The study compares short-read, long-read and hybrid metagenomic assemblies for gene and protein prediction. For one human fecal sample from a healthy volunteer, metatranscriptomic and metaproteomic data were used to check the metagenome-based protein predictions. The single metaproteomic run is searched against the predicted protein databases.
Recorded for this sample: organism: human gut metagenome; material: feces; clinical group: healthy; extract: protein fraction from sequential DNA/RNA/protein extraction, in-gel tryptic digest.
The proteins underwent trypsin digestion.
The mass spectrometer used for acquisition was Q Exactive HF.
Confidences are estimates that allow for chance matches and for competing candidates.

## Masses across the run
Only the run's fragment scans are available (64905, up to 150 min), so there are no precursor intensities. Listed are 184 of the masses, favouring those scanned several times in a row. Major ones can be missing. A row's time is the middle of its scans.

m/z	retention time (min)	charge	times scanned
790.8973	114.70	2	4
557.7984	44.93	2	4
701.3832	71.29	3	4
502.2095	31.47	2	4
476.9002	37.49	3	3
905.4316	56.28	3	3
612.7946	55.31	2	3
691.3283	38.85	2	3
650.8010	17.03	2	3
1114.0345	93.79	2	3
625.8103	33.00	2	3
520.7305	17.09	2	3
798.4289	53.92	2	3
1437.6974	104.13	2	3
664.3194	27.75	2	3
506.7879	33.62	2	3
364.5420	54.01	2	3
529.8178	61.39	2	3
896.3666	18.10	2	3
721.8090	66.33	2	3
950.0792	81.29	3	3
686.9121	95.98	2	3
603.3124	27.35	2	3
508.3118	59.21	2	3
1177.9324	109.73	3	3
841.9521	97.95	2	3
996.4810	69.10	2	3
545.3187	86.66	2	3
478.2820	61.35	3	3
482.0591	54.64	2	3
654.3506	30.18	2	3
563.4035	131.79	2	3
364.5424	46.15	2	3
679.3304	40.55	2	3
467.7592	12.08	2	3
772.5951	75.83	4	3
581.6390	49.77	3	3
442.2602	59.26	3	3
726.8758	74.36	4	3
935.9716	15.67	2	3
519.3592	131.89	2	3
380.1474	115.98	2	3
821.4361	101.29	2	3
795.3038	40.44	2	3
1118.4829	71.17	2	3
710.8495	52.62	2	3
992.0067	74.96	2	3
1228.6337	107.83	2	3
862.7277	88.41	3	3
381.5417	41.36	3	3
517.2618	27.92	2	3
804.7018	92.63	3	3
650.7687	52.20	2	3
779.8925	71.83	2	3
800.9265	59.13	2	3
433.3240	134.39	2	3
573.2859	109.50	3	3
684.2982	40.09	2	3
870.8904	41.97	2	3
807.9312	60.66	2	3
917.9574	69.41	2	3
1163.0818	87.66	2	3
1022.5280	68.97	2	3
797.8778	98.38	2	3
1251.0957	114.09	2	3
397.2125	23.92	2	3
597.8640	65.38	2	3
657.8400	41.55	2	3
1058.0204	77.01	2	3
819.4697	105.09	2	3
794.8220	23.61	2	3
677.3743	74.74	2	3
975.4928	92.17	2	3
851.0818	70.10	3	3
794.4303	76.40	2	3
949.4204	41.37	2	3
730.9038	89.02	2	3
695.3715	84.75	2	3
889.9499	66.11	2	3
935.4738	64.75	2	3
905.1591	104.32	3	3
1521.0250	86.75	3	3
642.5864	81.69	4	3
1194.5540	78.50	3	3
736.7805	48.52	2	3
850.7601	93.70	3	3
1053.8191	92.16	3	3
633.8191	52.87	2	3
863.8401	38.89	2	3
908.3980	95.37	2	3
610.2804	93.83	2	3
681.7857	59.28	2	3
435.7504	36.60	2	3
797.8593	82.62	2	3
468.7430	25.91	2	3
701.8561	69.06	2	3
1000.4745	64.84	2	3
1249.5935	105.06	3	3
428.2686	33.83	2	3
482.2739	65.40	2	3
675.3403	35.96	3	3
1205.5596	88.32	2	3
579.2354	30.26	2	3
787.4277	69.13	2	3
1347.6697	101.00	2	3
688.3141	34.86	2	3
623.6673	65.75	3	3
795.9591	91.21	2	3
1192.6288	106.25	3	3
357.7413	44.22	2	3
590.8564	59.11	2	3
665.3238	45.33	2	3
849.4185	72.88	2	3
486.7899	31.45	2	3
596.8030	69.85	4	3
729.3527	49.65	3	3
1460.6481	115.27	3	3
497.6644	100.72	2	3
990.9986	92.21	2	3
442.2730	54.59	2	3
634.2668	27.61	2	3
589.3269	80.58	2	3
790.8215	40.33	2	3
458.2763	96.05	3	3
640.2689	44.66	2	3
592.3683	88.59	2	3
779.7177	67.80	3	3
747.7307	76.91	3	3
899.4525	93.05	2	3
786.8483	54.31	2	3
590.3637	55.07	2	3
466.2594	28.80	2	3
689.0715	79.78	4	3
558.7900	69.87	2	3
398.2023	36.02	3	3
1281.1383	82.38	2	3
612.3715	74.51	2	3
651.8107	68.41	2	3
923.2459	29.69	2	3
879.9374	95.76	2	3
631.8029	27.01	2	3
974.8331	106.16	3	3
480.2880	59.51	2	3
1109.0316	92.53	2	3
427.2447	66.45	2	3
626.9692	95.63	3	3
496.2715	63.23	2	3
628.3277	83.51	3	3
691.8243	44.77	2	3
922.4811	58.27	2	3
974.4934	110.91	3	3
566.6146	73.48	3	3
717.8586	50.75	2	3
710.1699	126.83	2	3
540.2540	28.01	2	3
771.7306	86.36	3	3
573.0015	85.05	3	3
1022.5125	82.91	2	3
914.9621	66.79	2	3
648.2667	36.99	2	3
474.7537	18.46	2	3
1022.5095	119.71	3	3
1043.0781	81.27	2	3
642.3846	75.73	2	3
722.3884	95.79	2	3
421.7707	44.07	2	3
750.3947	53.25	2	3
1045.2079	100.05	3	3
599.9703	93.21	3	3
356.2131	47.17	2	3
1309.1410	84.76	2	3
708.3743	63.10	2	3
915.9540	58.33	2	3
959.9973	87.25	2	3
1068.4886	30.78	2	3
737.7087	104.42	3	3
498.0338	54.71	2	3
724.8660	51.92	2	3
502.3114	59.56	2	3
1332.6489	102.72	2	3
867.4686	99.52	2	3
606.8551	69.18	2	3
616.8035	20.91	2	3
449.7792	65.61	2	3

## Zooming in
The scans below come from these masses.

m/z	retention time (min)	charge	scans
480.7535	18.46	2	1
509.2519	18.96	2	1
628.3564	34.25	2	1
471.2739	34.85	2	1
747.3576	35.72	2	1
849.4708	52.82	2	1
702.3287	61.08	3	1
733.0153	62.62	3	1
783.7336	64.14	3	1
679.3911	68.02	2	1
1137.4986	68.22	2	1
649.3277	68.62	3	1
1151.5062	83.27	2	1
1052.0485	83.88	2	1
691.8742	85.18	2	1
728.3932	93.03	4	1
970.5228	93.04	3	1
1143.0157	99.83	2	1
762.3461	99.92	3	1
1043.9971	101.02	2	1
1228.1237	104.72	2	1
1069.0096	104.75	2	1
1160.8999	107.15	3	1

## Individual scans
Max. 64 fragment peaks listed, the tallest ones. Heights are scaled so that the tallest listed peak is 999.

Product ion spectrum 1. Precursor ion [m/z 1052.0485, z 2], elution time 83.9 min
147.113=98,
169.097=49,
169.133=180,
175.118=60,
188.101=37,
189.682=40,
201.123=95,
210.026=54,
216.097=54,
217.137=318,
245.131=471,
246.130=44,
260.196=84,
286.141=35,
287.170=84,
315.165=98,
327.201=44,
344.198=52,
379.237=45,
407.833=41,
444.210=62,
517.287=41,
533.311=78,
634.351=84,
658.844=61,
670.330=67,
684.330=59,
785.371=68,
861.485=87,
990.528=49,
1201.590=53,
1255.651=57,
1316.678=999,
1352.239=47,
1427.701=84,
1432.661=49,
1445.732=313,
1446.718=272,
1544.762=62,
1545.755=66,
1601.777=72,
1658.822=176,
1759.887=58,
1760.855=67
Rank 1: LMVTGGVEPTQENLTSWIK
Confidence: 0.99
Explained peaks: 147.113 -> y1, 260.196 -> y2, 533.311 -> y4, 634.351 -> y5, 861.485 -> y7, 990.528 -> y8, 1316.678 -> y11, 658.844 -> y11^2, 1445.732 -> y12, 1658.822 -> y15, 1759.887 -> y16, 245.131 -> b2, 344.198 -> b3, 1427.701 -> y12-H2O, 217.137 -> a2, 201.123 -> internal-VT, 216.097 -> internal-TGG, 286.141 -> internal-GVE, 315.165 -> internal-VTGG

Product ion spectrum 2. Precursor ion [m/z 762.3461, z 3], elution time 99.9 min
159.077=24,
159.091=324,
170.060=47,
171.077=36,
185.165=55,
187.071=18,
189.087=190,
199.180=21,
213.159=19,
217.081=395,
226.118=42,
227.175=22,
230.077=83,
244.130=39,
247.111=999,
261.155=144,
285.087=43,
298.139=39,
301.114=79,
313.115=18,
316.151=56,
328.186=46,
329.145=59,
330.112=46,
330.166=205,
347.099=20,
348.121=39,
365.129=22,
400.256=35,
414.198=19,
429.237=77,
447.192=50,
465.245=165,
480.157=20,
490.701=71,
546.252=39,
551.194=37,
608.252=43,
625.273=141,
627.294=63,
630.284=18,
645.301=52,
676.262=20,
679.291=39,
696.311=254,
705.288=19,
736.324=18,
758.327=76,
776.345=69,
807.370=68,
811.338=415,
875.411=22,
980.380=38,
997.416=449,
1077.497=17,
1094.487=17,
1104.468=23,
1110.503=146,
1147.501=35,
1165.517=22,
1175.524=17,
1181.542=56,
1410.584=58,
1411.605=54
Rank 1: SEIVDTMVNDALWDAC[Carbamidomethyl]GFNK
Confidence: 0.50
Other possibilities: SELVDTMVNDALWDAC[Carbamidomethyl]GFNK (0.50)
The I/L forms fit the peaks equally well.
Explained peaks under the best match: 261.155 -> y2, 465.245 -> y4, 625.273 -> y5, 696.311 -> y6, 811.338 -> y7, 997.416 -> y8, 1110.503 -> y9, 1181.542 -> y10, 217.081 -> b2, 330.166 -> b3, 429.237 -> b4, 645.301 -> b6, 776.345 -> b7, 875.411 -> b8, 1104.468 -> b10, 1175.524 -> b11, 244.130 -> y2-NH3, 608.252 -> y5-NH3, 679.291 -> y6-NH3, 980.380 -> y8-NH3, 490.701 -> y8-NH3^2, 627.294 -> b6-H2O, 758.327 -> b7-H2O, 189.087 -> a2, 159.077 -> internal-DA-CO, 185.165 -> internal-IV-CO, 187.071 -> internal-DA, 213.159 -> internal-IV, 230.077 -> internal-ND, 298.139 -> internal-VDT-H2O, 301.114 -> internal-NDA, 316.151 -> internal-VDT, 328.186 -> internal-IVD, 329.145 -> internal-VND, 330.112 -> internal-DTM-H2O, 347.099 -> internal-DAC[Carbamidomethyl], 348.121 -> internal-DTM, 365.129 -> internal-C[Carbamidomethyl]GF, 414.198 -> internal-NDAL, 447.192 -> internal-VDTM, 159.091 -> imm W

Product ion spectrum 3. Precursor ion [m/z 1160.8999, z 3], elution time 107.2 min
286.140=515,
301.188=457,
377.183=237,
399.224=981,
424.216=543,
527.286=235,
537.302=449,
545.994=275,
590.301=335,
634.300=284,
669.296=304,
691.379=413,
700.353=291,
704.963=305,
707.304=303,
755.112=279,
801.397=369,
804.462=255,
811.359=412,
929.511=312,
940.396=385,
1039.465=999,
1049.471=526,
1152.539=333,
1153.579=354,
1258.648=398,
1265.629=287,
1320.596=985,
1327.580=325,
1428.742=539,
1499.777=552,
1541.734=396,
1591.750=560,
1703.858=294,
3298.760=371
Rank 1: VDAIVGAITPGLKEDLC[Carbamidomethyl]ADC[Carbamidomethyl]DLIVEAAFEDMK isolated at M+2
Confidence: 0.90
Explained peaks: 669.296 -> y5, 811.359 -> y7, 940.396 -> y8, 1039.465 -> y9, 1152.539 -> y10, 1265.629 -> y11, 286.140 -> b3, 399.224 -> b4, 537.302 -> b6-H2O

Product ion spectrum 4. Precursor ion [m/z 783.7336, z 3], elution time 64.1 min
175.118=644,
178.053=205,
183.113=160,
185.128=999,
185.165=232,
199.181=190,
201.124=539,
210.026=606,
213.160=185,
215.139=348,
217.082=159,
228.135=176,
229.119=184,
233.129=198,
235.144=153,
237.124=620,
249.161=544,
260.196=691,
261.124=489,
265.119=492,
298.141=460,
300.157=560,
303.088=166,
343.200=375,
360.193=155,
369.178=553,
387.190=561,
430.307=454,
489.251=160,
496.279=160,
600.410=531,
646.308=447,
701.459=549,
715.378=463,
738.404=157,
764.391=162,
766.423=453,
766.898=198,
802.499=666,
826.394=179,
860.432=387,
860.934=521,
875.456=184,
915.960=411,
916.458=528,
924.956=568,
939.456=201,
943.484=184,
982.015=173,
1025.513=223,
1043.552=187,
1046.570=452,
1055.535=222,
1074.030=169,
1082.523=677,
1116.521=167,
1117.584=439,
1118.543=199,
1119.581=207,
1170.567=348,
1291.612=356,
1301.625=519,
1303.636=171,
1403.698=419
Rank 1: AIDSLEGMKGDNADETTGIGIIK isolated at M+1
Confidence: 0.99
Explained peaks: 260.196 -> y2, 430.307 -> y4, 600.410 -> y6, 701.459 -> y7, 802.499 -> y8, 1046.570 -> y10, 1403.698 -> y14, 860.432 -> y17^2, 924.956 -> y18^2, 1082.523 -> y21^2, 185.128 -> b2, 300.157 -> b3, 387.190 -> b4, 915.960 -> y18-H2O^2, 916.458 -> y18-NH3^2, 1074.030 -> y21-NH3^2, 369.178 -> b4-H2O, 228.135 -> internal-GIG, 860.934 -> y17^2 M+1

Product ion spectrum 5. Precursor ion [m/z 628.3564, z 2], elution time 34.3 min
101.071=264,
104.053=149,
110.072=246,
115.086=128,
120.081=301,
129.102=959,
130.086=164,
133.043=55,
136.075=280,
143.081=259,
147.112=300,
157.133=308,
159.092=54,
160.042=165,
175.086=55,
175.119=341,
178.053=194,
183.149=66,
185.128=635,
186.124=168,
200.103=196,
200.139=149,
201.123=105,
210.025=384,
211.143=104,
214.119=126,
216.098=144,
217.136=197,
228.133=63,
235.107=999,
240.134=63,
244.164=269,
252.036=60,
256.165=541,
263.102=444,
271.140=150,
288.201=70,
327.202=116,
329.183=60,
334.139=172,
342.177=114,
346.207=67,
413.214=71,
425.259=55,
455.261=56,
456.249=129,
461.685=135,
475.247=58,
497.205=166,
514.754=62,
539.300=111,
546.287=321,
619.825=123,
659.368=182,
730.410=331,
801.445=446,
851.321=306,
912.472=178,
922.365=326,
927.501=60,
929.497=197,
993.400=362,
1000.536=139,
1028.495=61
Rank 1: LAAAQAAIAEQAK
Confidence: 0.99
Explained peaks: 147.112 -> y1, 346.207 -> y3, 475.247 -> y4, 546.287 -> y5, 659.368 -> y6, 730.410 -> y7, 801.445 -> y8, 929.497 -> y9, 1000.536 -> y10, 185.128 -> b2, 256.165 -> b3, 327.202 -> b4, 455.261 -> b5, 129.102 -> y1-H2O, 130.086 -> y1-NH3, 200.139 -> y2-H2O, 201.123 -> y2-NH3, 329.183 -> y3-NH3, 912.472 -> y9-NH3, 456.249 -> y9-H2O^2, 157.133 -> a2, 214.119 -> internal-AAA, 271.140 -> internal-AAQ, 342.177 -> internal-AAAQ, 101.071 -> imm Q

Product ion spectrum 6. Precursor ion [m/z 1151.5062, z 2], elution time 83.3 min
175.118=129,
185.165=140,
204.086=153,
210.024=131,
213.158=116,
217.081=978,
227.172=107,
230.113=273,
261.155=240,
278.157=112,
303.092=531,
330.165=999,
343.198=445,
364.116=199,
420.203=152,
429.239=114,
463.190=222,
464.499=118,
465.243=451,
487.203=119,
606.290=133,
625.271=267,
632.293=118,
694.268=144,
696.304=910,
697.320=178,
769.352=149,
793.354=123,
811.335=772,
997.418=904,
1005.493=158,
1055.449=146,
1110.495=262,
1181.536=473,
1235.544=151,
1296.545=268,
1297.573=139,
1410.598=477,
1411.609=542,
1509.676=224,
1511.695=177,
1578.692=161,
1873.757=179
Rank 1: SEIVDTM[Oxidation]VNDALWDAC[Carbamidomethyl]GFNK isolated at M+1
Confidence: 0.45
Other possibilities: SELVDTM[Oxidation]VNDALWDAC[Carbamidomethyl]GFNK isolated at M+1 (0.45); SEIVDTM[Oxidation]VN[Deamidated]DALWDAC[Carbamidomethyl]GFNK (0.10)
Explained peaks under the best match: 261.155 -> y2, 465.243 -> y4, 625.271 -> y5, 696.304 -> y6, 811.335 -> y7, 997.418 -> y8, 1110.495 -> y9, 1181.536 -> y10, 1296.545 -> y11, 1410.598 -> y12, 1509.676 -> y13, 217.081 -> b2, 330.165 -> b3, 429.239 -> b4, 185.165 -> internal-IV-CO, 213.158 -> internal-IV, 364.116 -> internal-DTM[Oxidation], 1411.609 -> y12 M+1

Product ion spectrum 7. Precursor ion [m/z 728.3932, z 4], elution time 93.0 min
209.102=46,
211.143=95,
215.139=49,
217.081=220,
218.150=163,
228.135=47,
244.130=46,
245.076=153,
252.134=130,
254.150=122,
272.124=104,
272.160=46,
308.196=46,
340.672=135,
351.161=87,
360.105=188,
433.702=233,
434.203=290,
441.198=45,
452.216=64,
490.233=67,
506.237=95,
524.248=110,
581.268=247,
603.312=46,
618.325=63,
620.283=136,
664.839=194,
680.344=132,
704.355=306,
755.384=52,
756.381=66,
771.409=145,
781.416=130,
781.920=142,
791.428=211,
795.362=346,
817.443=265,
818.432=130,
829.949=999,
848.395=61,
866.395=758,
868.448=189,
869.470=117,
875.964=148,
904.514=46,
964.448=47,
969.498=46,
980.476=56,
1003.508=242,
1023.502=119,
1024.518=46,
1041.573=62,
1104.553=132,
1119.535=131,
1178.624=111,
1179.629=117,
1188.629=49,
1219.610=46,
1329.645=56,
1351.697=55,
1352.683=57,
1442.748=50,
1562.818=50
Rank 1: HAESVGVDAIASIPPIYFHLPEYAIAK isolated at M+2
Confidence: 0.99
Explained peaks: 218.150 -> y2, 791.428 -> y7, 904.514 -> y8, 1041.573 -> y9, 1188.629 -> y10, 1351.697 -> y11, 781.416 -> y13^2, 829.949 -> y14^2, 209.102 -> b2, 524.248 -> b5, 581.268 -> b6, 680.344 -> b7, 340.672 -> b7^2, 795.362 -> b8, 866.395 -> b9, 433.702 -> b9^2, 506.237 -> b5-H2O, 848.395 -> b9-H2O, 1119.535 -> b12-H2O, 211.143 -> internal-IP, 217.081 -> internal-ES, 244.130 -> internal-SVG, 254.150 -> internal-IAS-H2O, 272.124 -> internal-GVD, 272.160 -> internal-IAS, 308.196 -> internal-IPP, 618.325 -> internal-PPIYF, 755.384 -> internal-PPIYFH, 434.203 -> b9^2 M+1, 756.381 -> internal-PPIYFH M+1, 781.920 -> y13^2 M+1

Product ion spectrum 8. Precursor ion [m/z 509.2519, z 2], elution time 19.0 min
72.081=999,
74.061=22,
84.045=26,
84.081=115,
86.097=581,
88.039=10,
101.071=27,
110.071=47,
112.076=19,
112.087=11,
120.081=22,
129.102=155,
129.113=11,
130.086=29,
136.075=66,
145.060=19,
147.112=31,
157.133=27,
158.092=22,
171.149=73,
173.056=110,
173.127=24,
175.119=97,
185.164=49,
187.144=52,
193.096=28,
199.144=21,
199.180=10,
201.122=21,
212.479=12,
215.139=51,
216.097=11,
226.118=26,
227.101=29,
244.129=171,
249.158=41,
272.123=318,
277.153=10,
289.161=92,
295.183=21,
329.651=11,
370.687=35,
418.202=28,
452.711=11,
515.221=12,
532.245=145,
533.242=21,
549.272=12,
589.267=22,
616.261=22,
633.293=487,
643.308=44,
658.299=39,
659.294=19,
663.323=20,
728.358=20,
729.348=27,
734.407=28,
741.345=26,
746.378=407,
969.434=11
Rank 1: DGVITNENR
Confidence: 0.99
Explained peaks: 175.119 -> y1, 289.161 -> y2, 418.202 -> y3, 532.245 -> y4, 633.293 -> y5, 746.378 -> y6, 173.056 -> b2, 272.123 -> b3, 158.092 -> y1-NH3, 515.221 -> y4-NH3, 616.261 -> y5-NH3, 88.039 -> a1, 145.060 -> a2, 244.129 -> a3, 187.144 -> internal-IT-CO, 215.139 -> internal-IT, 216.097 -> internal-TN, 72.081 -> imm V, 74.061 -> imm T, 84.045 -> imm E-H2O, 86.097 -> imm L/I, 112.087 -> imm R-NH3, 129.113 -> imm R

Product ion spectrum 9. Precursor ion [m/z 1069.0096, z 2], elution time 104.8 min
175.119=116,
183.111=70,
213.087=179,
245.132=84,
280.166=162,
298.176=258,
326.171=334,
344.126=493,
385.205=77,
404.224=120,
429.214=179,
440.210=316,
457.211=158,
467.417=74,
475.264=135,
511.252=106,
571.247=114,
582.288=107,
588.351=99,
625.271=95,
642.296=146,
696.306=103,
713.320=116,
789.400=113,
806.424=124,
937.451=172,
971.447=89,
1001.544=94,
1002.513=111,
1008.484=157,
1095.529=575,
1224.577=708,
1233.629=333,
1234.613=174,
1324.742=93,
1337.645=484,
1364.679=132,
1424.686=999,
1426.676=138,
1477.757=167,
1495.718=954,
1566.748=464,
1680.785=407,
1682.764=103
Rank 1: MPDLNAASLESAMSMIAGTAR
Confidence: 0.99
Explained peaks: 175.119 -> y1, 404.224 -> y4, 475.264 -> y5, 588.351 -> y6, 806.424 -> y8, 937.451 -> y9, 1008.484 -> y10, 1095.529 -> y11, 1224.577 -> y12, 1337.645 -> y13, 1424.686 -> y14, 1495.718 -> y15, 1566.748 -> y16, 1680.785 -> y17, 344.126 -> b3, 457.211 -> b4, 571.247 -> b5, 642.296 -> b6, 713.320 -> b7, 789.400 -> y8-NH3, 625.271 -> b6-NH3, 696.306 -> b7-NH3, 429.214 -> a4, 213.087 -> internal-PD, 245.132 -> internal-MI, 326.171 -> internal-PDL, 440.210 -> internal-PDLN, 511.252 -> internal-PDLNA, 582.288 -> internal-PDLNAA

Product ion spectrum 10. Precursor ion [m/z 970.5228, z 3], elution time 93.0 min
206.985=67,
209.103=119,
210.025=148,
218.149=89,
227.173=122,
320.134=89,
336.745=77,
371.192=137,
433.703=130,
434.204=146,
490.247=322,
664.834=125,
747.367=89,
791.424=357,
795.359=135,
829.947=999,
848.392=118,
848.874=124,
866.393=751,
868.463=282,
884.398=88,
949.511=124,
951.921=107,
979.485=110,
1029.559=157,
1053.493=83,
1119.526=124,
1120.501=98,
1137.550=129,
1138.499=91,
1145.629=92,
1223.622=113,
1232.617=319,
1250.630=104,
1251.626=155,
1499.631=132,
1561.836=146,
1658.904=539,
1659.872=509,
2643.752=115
Rank 1: HAESVGVDAIASIPPIYFHLPEYAIAK isolated at M+1
Confidence: 0.90
Explained peaks: 218.149 -> y2, 791.424 -> y7, 1561.836 -> y13, 1658.904 -> y14, 829.947 -> y14^2, 209.103 -> b2, 795.359 -> b8, 866.393 -> b9, 433.703 -> b9^2, 979.485 -> b10, 490.247 -> b10^2, 1137.550 -> b12, 1250.630 -> b13, 320.134 -> b3-H2O, 848.392 -> b9-H2O, 1119.526 -> b12-H2O, 1232.617 -> b13-H2O, 371.192 -> internal-VGVD, 434.204 -> b9^2 M+1, 1251.626 -> b13 M+1

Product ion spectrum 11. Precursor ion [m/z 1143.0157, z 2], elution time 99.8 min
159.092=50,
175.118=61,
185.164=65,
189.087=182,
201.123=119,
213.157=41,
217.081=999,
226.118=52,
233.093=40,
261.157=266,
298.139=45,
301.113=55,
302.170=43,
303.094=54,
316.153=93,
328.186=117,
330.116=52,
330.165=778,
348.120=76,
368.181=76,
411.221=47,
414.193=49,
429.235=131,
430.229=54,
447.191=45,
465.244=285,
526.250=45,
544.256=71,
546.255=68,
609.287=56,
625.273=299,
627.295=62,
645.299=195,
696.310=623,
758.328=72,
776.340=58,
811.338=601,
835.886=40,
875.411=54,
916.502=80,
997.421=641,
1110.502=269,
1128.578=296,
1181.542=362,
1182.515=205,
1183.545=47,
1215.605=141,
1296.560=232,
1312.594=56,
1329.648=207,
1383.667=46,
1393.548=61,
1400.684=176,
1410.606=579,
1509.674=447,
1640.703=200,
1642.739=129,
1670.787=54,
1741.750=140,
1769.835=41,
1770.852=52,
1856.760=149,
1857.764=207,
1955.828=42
Rank 1: SEIVDTMVNDALWDAC[Carbamidomethyl]GFNK
Confidence: 0.50
Other possibilities: SELVDTMVNDALWDAC[Carbamidomethyl]GFNK (0.50)
The I/L forms fit the peaks equally well.
Explained peaks under the best match: 261.157 -> y2, 465.244 -> y4, 625.273 -> y5, 696.310 -> y6, 811.338 -> y7, 997.421 -> y8, 1110.502 -> y9, 1181.542 -> y10, 1296.560 -> y11, 1410.606 -> y12, 1509.674 -> y13, 1640.703 -> y14, 1741.750 -> y15, 1856.760 -> y16, 1955.828 -> y17, 217.081 -> b2, 330.165 -> b3, 429.235 -> b4, 544.256 -> b5, 645.299 -> b6, 776.340 -> b7, 875.411 -> b8, 411.221 -> b4-H2O, 526.250 -> b5-H2O, 627.295 -> b6-H2O, 758.328 -> b7-H2O, 1642.739 -> b15-H2O, 189.087 -> a2, 302.170 -> a3, 185.164 -> internal-IV-CO, 213.157 -> internal-IV, 233.093 -> internal-TM, 301.113 -> internal-NDA, 328.186 -> internal-IVD, 348.120 -> internal-DTM, 447.191 -> internal-VDTM, 159.092 -> imm W, 1857.764 -> y16 M+1

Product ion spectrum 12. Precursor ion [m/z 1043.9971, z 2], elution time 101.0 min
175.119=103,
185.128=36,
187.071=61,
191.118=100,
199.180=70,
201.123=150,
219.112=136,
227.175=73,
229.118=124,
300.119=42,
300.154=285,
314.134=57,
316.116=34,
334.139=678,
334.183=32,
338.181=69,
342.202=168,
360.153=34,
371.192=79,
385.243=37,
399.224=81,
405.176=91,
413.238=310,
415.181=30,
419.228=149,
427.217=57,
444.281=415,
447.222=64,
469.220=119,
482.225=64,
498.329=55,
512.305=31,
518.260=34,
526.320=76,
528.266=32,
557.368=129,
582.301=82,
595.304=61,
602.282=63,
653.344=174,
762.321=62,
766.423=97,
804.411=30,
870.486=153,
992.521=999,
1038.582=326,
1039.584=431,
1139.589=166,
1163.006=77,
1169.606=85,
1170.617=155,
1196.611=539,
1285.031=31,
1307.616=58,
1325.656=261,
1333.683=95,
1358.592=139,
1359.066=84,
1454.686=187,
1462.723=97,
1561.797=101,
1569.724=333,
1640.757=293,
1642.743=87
Rank 1: FADIADEEGFPEIALMYR
Confidence: 0.99
Explained peaks: 175.119 -> y1, 338.181 -> y2, 469.220 -> y3, 582.301 -> y4, 653.344 -> y5, 766.423 -> y6, 992.521 -> y8, 1139.589 -> y9, 1196.611 -> y10, 1325.656 -> y11, 1454.686 -> y12, 1569.724 -> y13, 1640.757 -> y14, 219.112 -> b2, 334.139 -> b3, 447.222 -> b4, 518.260 -> b5, 762.321 -> b7, 191.118 -> a2, 419.228 -> a4, 185.128 -> internal-IA, 187.071 -> internal-AD, 201.123 -> internal-DI-CO, 229.118 -> internal-DI, 300.154 -> internal-ADI, 371.192 -> internal-ADIA, 415.181 -> internal-DIAD
Another precursor seems to contribute: LLDAIVEYMPAPTDIPSIK/2 at m/z 1043.56, with 227.175 -> b2, 342.202 -> b3, 413.238 -> b4, 444.281 -> y4, 526.320 -> b5, 557.368 -> y5, 870.486 -> y8, 1038.582 -> y10

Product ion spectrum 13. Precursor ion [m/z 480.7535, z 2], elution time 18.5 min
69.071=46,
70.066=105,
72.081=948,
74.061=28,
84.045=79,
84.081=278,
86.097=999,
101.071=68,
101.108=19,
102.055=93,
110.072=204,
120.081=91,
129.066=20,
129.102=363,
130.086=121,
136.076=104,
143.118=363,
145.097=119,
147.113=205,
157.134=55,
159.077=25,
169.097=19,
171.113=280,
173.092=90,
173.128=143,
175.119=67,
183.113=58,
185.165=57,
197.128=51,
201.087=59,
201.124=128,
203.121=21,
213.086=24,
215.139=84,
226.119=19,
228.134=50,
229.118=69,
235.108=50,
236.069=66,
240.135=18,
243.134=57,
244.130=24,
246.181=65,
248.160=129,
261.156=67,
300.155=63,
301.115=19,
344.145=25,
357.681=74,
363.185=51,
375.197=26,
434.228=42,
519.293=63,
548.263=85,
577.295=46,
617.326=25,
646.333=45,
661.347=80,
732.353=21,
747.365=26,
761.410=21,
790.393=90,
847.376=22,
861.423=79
Rank 1: VAEINADTK
Confidence: 0.99
Explained peaks: 147.113 -> y1, 248.160 -> y2, 363.185 -> y3, 434.228 -> y4, 548.263 -> y5, 661.347 -> y6, 790.393 -> y7, 861.423 -> y8, 171.113 -> b2, 300.155 -> b3, 129.102 -> y1-H2O, 130.086 -> y1-NH3, 143.118 -> a2, 173.092 -> internal-AE-CO, 201.087 -> internal-AE, 215.139 -> internal-EI-CO, 228.134 -> internal-IN, 243.134 -> internal-EI, 301.115 -> internal-NAD, 72.081 -> imm V, 74.061 -> imm T, 84.045 -> imm E-H2O, 84.081 -> imm K-NH3, 86.097 -> imm L/I, 101.108 -> imm K, 102.055 -> imm E

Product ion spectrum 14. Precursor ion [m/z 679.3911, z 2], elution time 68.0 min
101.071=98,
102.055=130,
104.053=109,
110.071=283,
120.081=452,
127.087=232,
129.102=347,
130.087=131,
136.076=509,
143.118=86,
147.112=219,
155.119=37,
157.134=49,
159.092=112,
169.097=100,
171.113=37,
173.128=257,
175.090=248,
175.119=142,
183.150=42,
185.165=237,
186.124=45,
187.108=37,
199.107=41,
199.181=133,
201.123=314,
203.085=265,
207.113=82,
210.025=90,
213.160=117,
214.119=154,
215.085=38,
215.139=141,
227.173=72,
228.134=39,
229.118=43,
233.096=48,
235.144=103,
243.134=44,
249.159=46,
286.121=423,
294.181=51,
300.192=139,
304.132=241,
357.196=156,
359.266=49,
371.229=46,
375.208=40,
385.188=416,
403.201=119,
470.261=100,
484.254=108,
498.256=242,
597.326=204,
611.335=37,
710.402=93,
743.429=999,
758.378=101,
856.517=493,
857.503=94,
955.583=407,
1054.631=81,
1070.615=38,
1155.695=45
Rank 1: AMTVVLPTGEIVK
Confidence: 0.99
Explained peaks: 147.112 -> y1, 359.266 -> y3, 743.429 -> y7, 856.517 -> y8, 955.583 -> y9, 1155.695 -> y11, 203.085 -> b2, 304.132 -> b3, 403.201 -> b4, 129.102 -> y1-H2O, 130.087 -> y1-NH3, 286.121 -> b3-H2O, 385.188 -> b4-H2O, 484.254 -> b5-H2O, 175.090 -> a2, 375.208 -> a4, 171.113 -> internal-PT-CO, 173.128 -> internal-TV-CO, 185.165 -> internal-VL-CO, 199.107 -> internal-PT, 201.123 -> internal-TV, 213.160 -> internal-VL, 215.085 -> internal-MT-H2O, 215.139 -> internal-EI-CO, 233.096 -> internal-MT, 243.134 -> internal-EI, 300.192 -> internal-TVV, 498.256 -> internal-PTGEI, 597.326 -> internal-PTGEIV, 102.055 -> imm E, 104.053 -> imm M

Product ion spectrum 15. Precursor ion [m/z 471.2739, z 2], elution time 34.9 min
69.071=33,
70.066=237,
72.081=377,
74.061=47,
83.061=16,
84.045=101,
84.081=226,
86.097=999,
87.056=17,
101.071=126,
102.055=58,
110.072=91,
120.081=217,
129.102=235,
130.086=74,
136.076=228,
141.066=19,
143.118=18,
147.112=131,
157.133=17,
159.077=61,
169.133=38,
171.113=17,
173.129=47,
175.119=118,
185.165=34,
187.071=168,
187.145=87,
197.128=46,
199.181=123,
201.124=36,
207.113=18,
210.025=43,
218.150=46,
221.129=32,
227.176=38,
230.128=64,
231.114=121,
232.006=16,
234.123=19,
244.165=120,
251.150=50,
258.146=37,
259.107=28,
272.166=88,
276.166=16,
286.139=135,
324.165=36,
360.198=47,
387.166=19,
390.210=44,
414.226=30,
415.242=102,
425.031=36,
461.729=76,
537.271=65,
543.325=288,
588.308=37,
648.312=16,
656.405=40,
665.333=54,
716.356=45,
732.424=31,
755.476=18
Rank 1: GEVLPVATR
Confidence: 0.95
Explained peaks: 175.119 -> y1, 276.166 -> y2, 543.325 -> y5, 272.166 -> y5^2, 656.405 -> y6, 755.476 -> y7, 187.071 -> b2, 286.139 -> b3, 159.077 -> a2, 258.146 -> a3, 143.118 -> internal-VA-CO, 169.133 -> internal-PV-CO, 171.113 -> internal-VA, 197.128 -> internal-PV, 70.066 -> imm P, 72.081 -> imm V, 74.061 -> imm T, 84.045 -> imm E-H2O, 86.097 -> imm L/I, 102.055 -> imm E

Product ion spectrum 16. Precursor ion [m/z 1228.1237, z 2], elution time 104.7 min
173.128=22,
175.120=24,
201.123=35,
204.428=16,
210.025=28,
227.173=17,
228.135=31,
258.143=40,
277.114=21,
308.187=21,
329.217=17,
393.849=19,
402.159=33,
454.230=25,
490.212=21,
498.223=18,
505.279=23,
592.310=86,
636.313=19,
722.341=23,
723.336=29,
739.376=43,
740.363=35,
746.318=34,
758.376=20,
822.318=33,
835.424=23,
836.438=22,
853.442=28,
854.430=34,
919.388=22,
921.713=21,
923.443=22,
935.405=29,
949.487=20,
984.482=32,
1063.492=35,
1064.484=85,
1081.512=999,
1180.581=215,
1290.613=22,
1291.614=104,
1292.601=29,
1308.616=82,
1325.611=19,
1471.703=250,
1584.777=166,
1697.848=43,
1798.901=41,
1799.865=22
Rank 1: SLGVDANTLLYQVPGGMFSNMLK
Confidence: 0.99
Explained peaks: 505.279 -> y4, 592.310 -> y5, 739.376 -> y6, 1081.512 -> y10, 1180.581 -> y11, 1471.703 -> y13, 1584.777 -> y14, 1697.848 -> y15, 1798.901 -> y16, 201.123 -> b2, 258.143 -> b3, 758.376 -> b8, 722.341 -> y6-NH3, 1063.492 -> y10-H2O, 1064.484 -> y10-NH3, 1290.613 -> y12-H2O, 1291.614 -> y12-NH3, 454.230 -> b5-H2O, 740.363 -> b8-H2O, 853.442 -> b9-H2O, 854.430 -> b9-NH3, 173.128 -> a2, 227.173 -> internal-LL, 228.135 -> internal-QV, 402.159 -> internal-DANT, 490.212 -> internal-PGGMF

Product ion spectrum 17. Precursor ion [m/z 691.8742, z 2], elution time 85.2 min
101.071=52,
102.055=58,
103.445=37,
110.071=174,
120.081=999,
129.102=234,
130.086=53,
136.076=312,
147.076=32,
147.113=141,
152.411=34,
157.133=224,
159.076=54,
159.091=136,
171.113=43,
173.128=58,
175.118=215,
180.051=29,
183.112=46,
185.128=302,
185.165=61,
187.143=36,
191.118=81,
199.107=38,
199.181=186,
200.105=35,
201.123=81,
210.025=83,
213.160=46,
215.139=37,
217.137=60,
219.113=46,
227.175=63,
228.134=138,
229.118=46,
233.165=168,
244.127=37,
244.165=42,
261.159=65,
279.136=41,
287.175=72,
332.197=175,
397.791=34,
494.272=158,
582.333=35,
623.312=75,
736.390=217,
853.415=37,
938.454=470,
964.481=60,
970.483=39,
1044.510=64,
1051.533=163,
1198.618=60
Rank 1: no peptide assigned

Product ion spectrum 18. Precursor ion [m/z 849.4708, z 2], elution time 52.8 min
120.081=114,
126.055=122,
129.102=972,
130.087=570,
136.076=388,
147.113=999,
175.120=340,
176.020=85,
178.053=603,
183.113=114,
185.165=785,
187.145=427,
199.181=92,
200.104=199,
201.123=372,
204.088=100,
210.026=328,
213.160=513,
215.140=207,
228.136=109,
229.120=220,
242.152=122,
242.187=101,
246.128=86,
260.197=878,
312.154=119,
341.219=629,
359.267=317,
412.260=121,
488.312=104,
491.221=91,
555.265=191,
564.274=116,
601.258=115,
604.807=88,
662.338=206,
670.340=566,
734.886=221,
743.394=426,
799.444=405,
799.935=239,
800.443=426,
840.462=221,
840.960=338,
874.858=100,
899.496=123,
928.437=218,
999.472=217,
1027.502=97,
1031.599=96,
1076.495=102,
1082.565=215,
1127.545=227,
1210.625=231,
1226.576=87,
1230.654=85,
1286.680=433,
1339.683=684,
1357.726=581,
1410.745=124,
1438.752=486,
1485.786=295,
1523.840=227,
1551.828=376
Rank 1: VLQAGSSRPWQEVLK
Confidence: 0.99
Explained peaks: 147.113 -> y1, 260.197 -> y2, 359.267 -> y3, 488.312 -> y4, 899.496 -> y7, 1286.680 -> y11, 1357.726 -> y12, 1485.786 -> y13, 743.394 -> y13^2, 799.935 -> y14^2, 213.160 -> b2, 341.219 -> b3, 412.260 -> b4, 799.444 -> b8, 1082.565 -> b10, 1210.625 -> b11, 1339.683 -> b12, 670.340 -> b12^2, 1438.752 -> b13, 1551.828 -> b14, 129.102 -> y1-H2O, 130.087 -> y1-NH3, 242.187 -> y2-H2O, 734.886 -> y13-NH3^2, 185.165 -> a2, 1410.745 -> a13, 1523.840 -> a14, 840.462 -> precursor-H2O^2, 840.960 -> precursor-NH3^2, 200.104 -> internal-QA, 201.123 -> internal-EV-CO, 229.120 -> internal-EV, 242.152 -> internal-LQ, 800.443 -> y14^2 M+1

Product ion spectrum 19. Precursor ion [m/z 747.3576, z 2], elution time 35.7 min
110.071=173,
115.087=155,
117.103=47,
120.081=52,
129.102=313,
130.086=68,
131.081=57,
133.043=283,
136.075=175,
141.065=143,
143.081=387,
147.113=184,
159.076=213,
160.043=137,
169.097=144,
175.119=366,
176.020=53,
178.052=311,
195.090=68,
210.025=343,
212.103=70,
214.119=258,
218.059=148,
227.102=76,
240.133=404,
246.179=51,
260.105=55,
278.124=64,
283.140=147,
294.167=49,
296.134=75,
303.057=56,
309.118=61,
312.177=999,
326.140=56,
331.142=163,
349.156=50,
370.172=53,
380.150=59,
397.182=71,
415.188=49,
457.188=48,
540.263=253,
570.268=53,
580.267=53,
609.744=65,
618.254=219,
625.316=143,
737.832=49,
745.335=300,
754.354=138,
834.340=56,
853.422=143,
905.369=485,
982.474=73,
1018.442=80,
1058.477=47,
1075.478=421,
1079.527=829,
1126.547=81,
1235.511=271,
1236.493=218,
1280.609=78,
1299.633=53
Rank 1: AAASNPEVESYEVK
Confidence: 0.99
Explained peaks: 147.113 -> y1, 246.179 -> y2, 625.316 -> y5, 754.354 -> y6, 853.422 -> y7, 982.474 -> y8, 1079.527 -> y9, 540.263 -> y9^2, 1280.609 -> y11, 143.081 -> b2, 214.119 -> b3, 415.188 -> b5, 129.102 -> y1-H2O, 130.086 -> y1-NH3, 283.140 -> b4-H2O, 397.182 -> b5-H2O, 115.087 -> a2, 370.172 -> internal-ASNP, 136.075 -> imm Y

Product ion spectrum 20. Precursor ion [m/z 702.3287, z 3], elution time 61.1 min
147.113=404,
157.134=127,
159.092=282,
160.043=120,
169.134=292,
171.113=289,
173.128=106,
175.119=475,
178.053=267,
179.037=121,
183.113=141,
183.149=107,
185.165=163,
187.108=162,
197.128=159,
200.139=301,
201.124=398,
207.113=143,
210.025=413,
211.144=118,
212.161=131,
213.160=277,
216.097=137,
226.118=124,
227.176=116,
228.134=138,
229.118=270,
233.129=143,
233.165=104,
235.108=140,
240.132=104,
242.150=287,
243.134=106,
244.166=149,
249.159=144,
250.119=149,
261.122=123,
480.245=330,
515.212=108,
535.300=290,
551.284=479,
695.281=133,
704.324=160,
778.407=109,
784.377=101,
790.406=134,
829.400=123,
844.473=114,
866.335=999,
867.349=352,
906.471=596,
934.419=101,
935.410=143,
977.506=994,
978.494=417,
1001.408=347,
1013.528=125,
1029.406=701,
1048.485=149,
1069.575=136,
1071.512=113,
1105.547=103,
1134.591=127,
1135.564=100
Rank 1: RYDMEGNYVAGANIAGFEK
Confidence: 0.99
Explained peaks: 147.113 -> y1, 480.245 -> y4, 551.284 -> y5, 778.407 -> y7, 906.471 -> y9, 977.506 -> y10, 695.281 -> b5, 866.335 -> b7, 1029.406 -> b8, 515.212 -> b8^2, 1001.408 -> a8, 228.134 -> internal-VAG, 242.150 -> internal-IAG

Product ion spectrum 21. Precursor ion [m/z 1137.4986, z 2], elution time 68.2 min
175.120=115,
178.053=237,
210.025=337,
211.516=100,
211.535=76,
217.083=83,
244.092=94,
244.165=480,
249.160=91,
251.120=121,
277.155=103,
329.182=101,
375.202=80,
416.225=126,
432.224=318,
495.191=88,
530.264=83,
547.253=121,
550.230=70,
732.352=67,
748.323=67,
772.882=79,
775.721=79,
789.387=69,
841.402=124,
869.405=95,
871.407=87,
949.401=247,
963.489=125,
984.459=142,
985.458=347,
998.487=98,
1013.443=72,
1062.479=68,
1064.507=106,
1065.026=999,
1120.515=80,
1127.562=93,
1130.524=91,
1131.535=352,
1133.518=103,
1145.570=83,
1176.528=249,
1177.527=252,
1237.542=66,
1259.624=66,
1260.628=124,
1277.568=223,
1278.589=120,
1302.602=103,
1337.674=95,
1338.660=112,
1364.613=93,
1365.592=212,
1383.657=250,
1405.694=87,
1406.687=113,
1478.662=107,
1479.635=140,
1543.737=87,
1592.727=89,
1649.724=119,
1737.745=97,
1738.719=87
Rank 1: MFSEMGLNSTGGLSNNSN[Deamidated]GMPK
Confidence: 0.98
Explained peaks: 244.165 -> y2, 375.202 -> y3, 432.224 -> y4, 547.253 -> y5, 748.323 -> y7, 949.401 -> y9, 1062.479 -> y10, 1176.528 -> y12, 1277.568 -> y13, 1364.613 -> y14, 1478.662 -> y15, 495.191 -> b4, 251.120 -> a2, 329.182 -> internal-TGGL, 1177.527 -> y12 M+1

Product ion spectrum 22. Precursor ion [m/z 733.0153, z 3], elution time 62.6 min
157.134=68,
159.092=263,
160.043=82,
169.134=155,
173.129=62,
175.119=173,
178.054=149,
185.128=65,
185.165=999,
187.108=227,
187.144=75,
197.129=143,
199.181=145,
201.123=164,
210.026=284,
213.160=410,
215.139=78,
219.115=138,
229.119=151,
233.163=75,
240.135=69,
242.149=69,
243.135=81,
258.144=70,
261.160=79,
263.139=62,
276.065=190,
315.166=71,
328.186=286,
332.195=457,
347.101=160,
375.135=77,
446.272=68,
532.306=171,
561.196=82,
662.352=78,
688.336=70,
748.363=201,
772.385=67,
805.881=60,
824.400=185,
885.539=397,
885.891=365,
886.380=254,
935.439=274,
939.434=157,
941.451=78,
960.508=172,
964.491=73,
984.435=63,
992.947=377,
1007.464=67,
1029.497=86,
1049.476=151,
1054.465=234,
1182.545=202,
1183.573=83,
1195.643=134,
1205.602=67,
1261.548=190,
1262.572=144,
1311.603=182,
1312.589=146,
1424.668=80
Rank 1: VLDVC[Carbamidomethyl]DALEKDDYETVGQK
Confidence: 0.99
Explained peaks: 332.195 -> y3, 532.306 -> y5, 824.400 -> y7, 939.434 -> y8, 1054.465 -> y9, 1182.545 -> y10, 1311.603 -> y11, 1424.668 -> y12, 748.363 -> y13^2, 805.881 -> y14^2, 885.891 -> y15^2, 935.439 -> y16^2, 992.947 -> y17^2, 1049.476 -> y18^2, 213.160 -> b2, 328.186 -> b3, 258.144 -> y2-NH3, 315.166 -> y3-NH3, 984.435 -> y17-NH3^2, 185.165 -> a2, 157.134 -> internal-AL-CO, 173.129 -> internal-TV-CO, 185.128 -> internal-AL, 201.123 -> internal-TV, 215.139 -> internal-LE-CO, 229.119 -> internal-LD, 243.135 -> internal-LE, 276.065 -> internal-C[Carbamidomethyl]D, 347.101 -> internal-C[Carbamidomethyl]DA, 375.135 -> internal-DVC[Carbamidomethyl]

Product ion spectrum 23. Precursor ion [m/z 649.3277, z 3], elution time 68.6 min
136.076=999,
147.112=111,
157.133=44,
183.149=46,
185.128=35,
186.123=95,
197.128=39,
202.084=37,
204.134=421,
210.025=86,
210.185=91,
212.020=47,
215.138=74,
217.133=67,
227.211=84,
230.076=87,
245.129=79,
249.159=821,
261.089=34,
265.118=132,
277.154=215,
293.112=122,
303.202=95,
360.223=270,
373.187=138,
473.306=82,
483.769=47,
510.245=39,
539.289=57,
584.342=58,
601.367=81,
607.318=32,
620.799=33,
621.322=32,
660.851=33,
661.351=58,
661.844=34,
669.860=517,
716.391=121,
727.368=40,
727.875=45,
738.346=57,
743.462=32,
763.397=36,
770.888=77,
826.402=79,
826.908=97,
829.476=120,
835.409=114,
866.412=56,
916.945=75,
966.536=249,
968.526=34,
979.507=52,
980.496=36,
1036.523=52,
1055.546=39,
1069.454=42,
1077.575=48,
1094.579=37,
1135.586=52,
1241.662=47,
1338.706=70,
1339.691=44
Rank 1: IYESDPFQHLDQIGVGK
Confidence: 0.99
Explained peaks: 147.112 -> y1, 204.134 -> y2, 303.202 -> y3, 360.223 -> y4, 473.306 -> y5, 601.367 -> y6, 716.391 -> y7, 829.476 -> y8, 966.536 -> y9, 483.769 -> y9^2, 1241.662 -> y11, 1338.706 -> y12, 669.860 -> y12^2, 727.368 -> y13^2, 770.888 -> y14^2, 835.409 -> y15^2, 916.945 -> y16^2, 277.154 -> b2, 186.123 -> y2-H2O, 584.342 -> y6-NH3, 1077.575 -> y10-NH3, 539.289 -> y10-NH3^2, 660.851 -> y12-H2O^2, 661.351 -> y12-NH3^2, 826.402 -> y15-H2O^2, 249.159 -> a2, 217.133 -> internal-PF-CO, 245.129 -> internal-PF, 265.118 -> internal-YE-CO, 293.112 -> internal-YE, 373.187 -> internal-PFQ, 510.245 -> internal-PFQH, 136.076 -> imm Y, 727.875 -> y13^2 M+1, 826.908 -> y15-H2O^2 M+1

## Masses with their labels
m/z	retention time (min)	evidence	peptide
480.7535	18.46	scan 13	VAEINADTK
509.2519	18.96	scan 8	DGVITNENR
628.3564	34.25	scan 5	LAAAQAAIAEQAK
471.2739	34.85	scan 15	GEVLPVATR
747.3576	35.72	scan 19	AAASNPEVESYEVK
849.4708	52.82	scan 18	VLQAGSSRPWQEVLK
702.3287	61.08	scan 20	RYDMEGNYVAGANIAGFEK
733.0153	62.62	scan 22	VLDVC[Carbamidomethyl]DALEKDDYETVGQK
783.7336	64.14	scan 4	AIDSLEGMKGDNADETTGIGIIK isolated at M+1
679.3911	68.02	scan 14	AMTVVLPTGEIVK
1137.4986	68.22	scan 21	MFSEMGLNSTGGLSNNSN[Deamidated]GMPK
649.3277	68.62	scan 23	IYESDPFQHLDQIGVGK
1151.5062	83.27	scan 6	SEIVDTM[Oxidation]VNDALWDAC[Carbamidomethyl]GFNK isolated at M+1 (I or L uncertain)
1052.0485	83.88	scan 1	LMVTGGVEPTQENLTSWIK
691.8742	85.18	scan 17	unknown
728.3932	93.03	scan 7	HAESVGVDAIASIPPIYFHLPEYAIAK isolated at M+2
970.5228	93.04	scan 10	HAESVGVDAIASIPPIYFHLPEYAIAK isolated at M+1
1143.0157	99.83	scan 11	SEIVDTMVNDALWDAC[Carbamidomethyl]GFNK (I or L uncertain)
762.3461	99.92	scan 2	SEIVDTMVNDALWDAC[Carbamidomethyl]GFNK (I or L uncertain)
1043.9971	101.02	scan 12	FADIADEEGFPEIALMYR
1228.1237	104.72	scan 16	SLGVDANTLLYQVPGGMFSNMLK
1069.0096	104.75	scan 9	MPDLNAASLESAMSMIAGTAR
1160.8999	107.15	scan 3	VDAIVGAITPGLKEDLC[Carbamidomethyl]ADC[Carbamidomethyl]DLIVEAAFEDMK isolated at M+2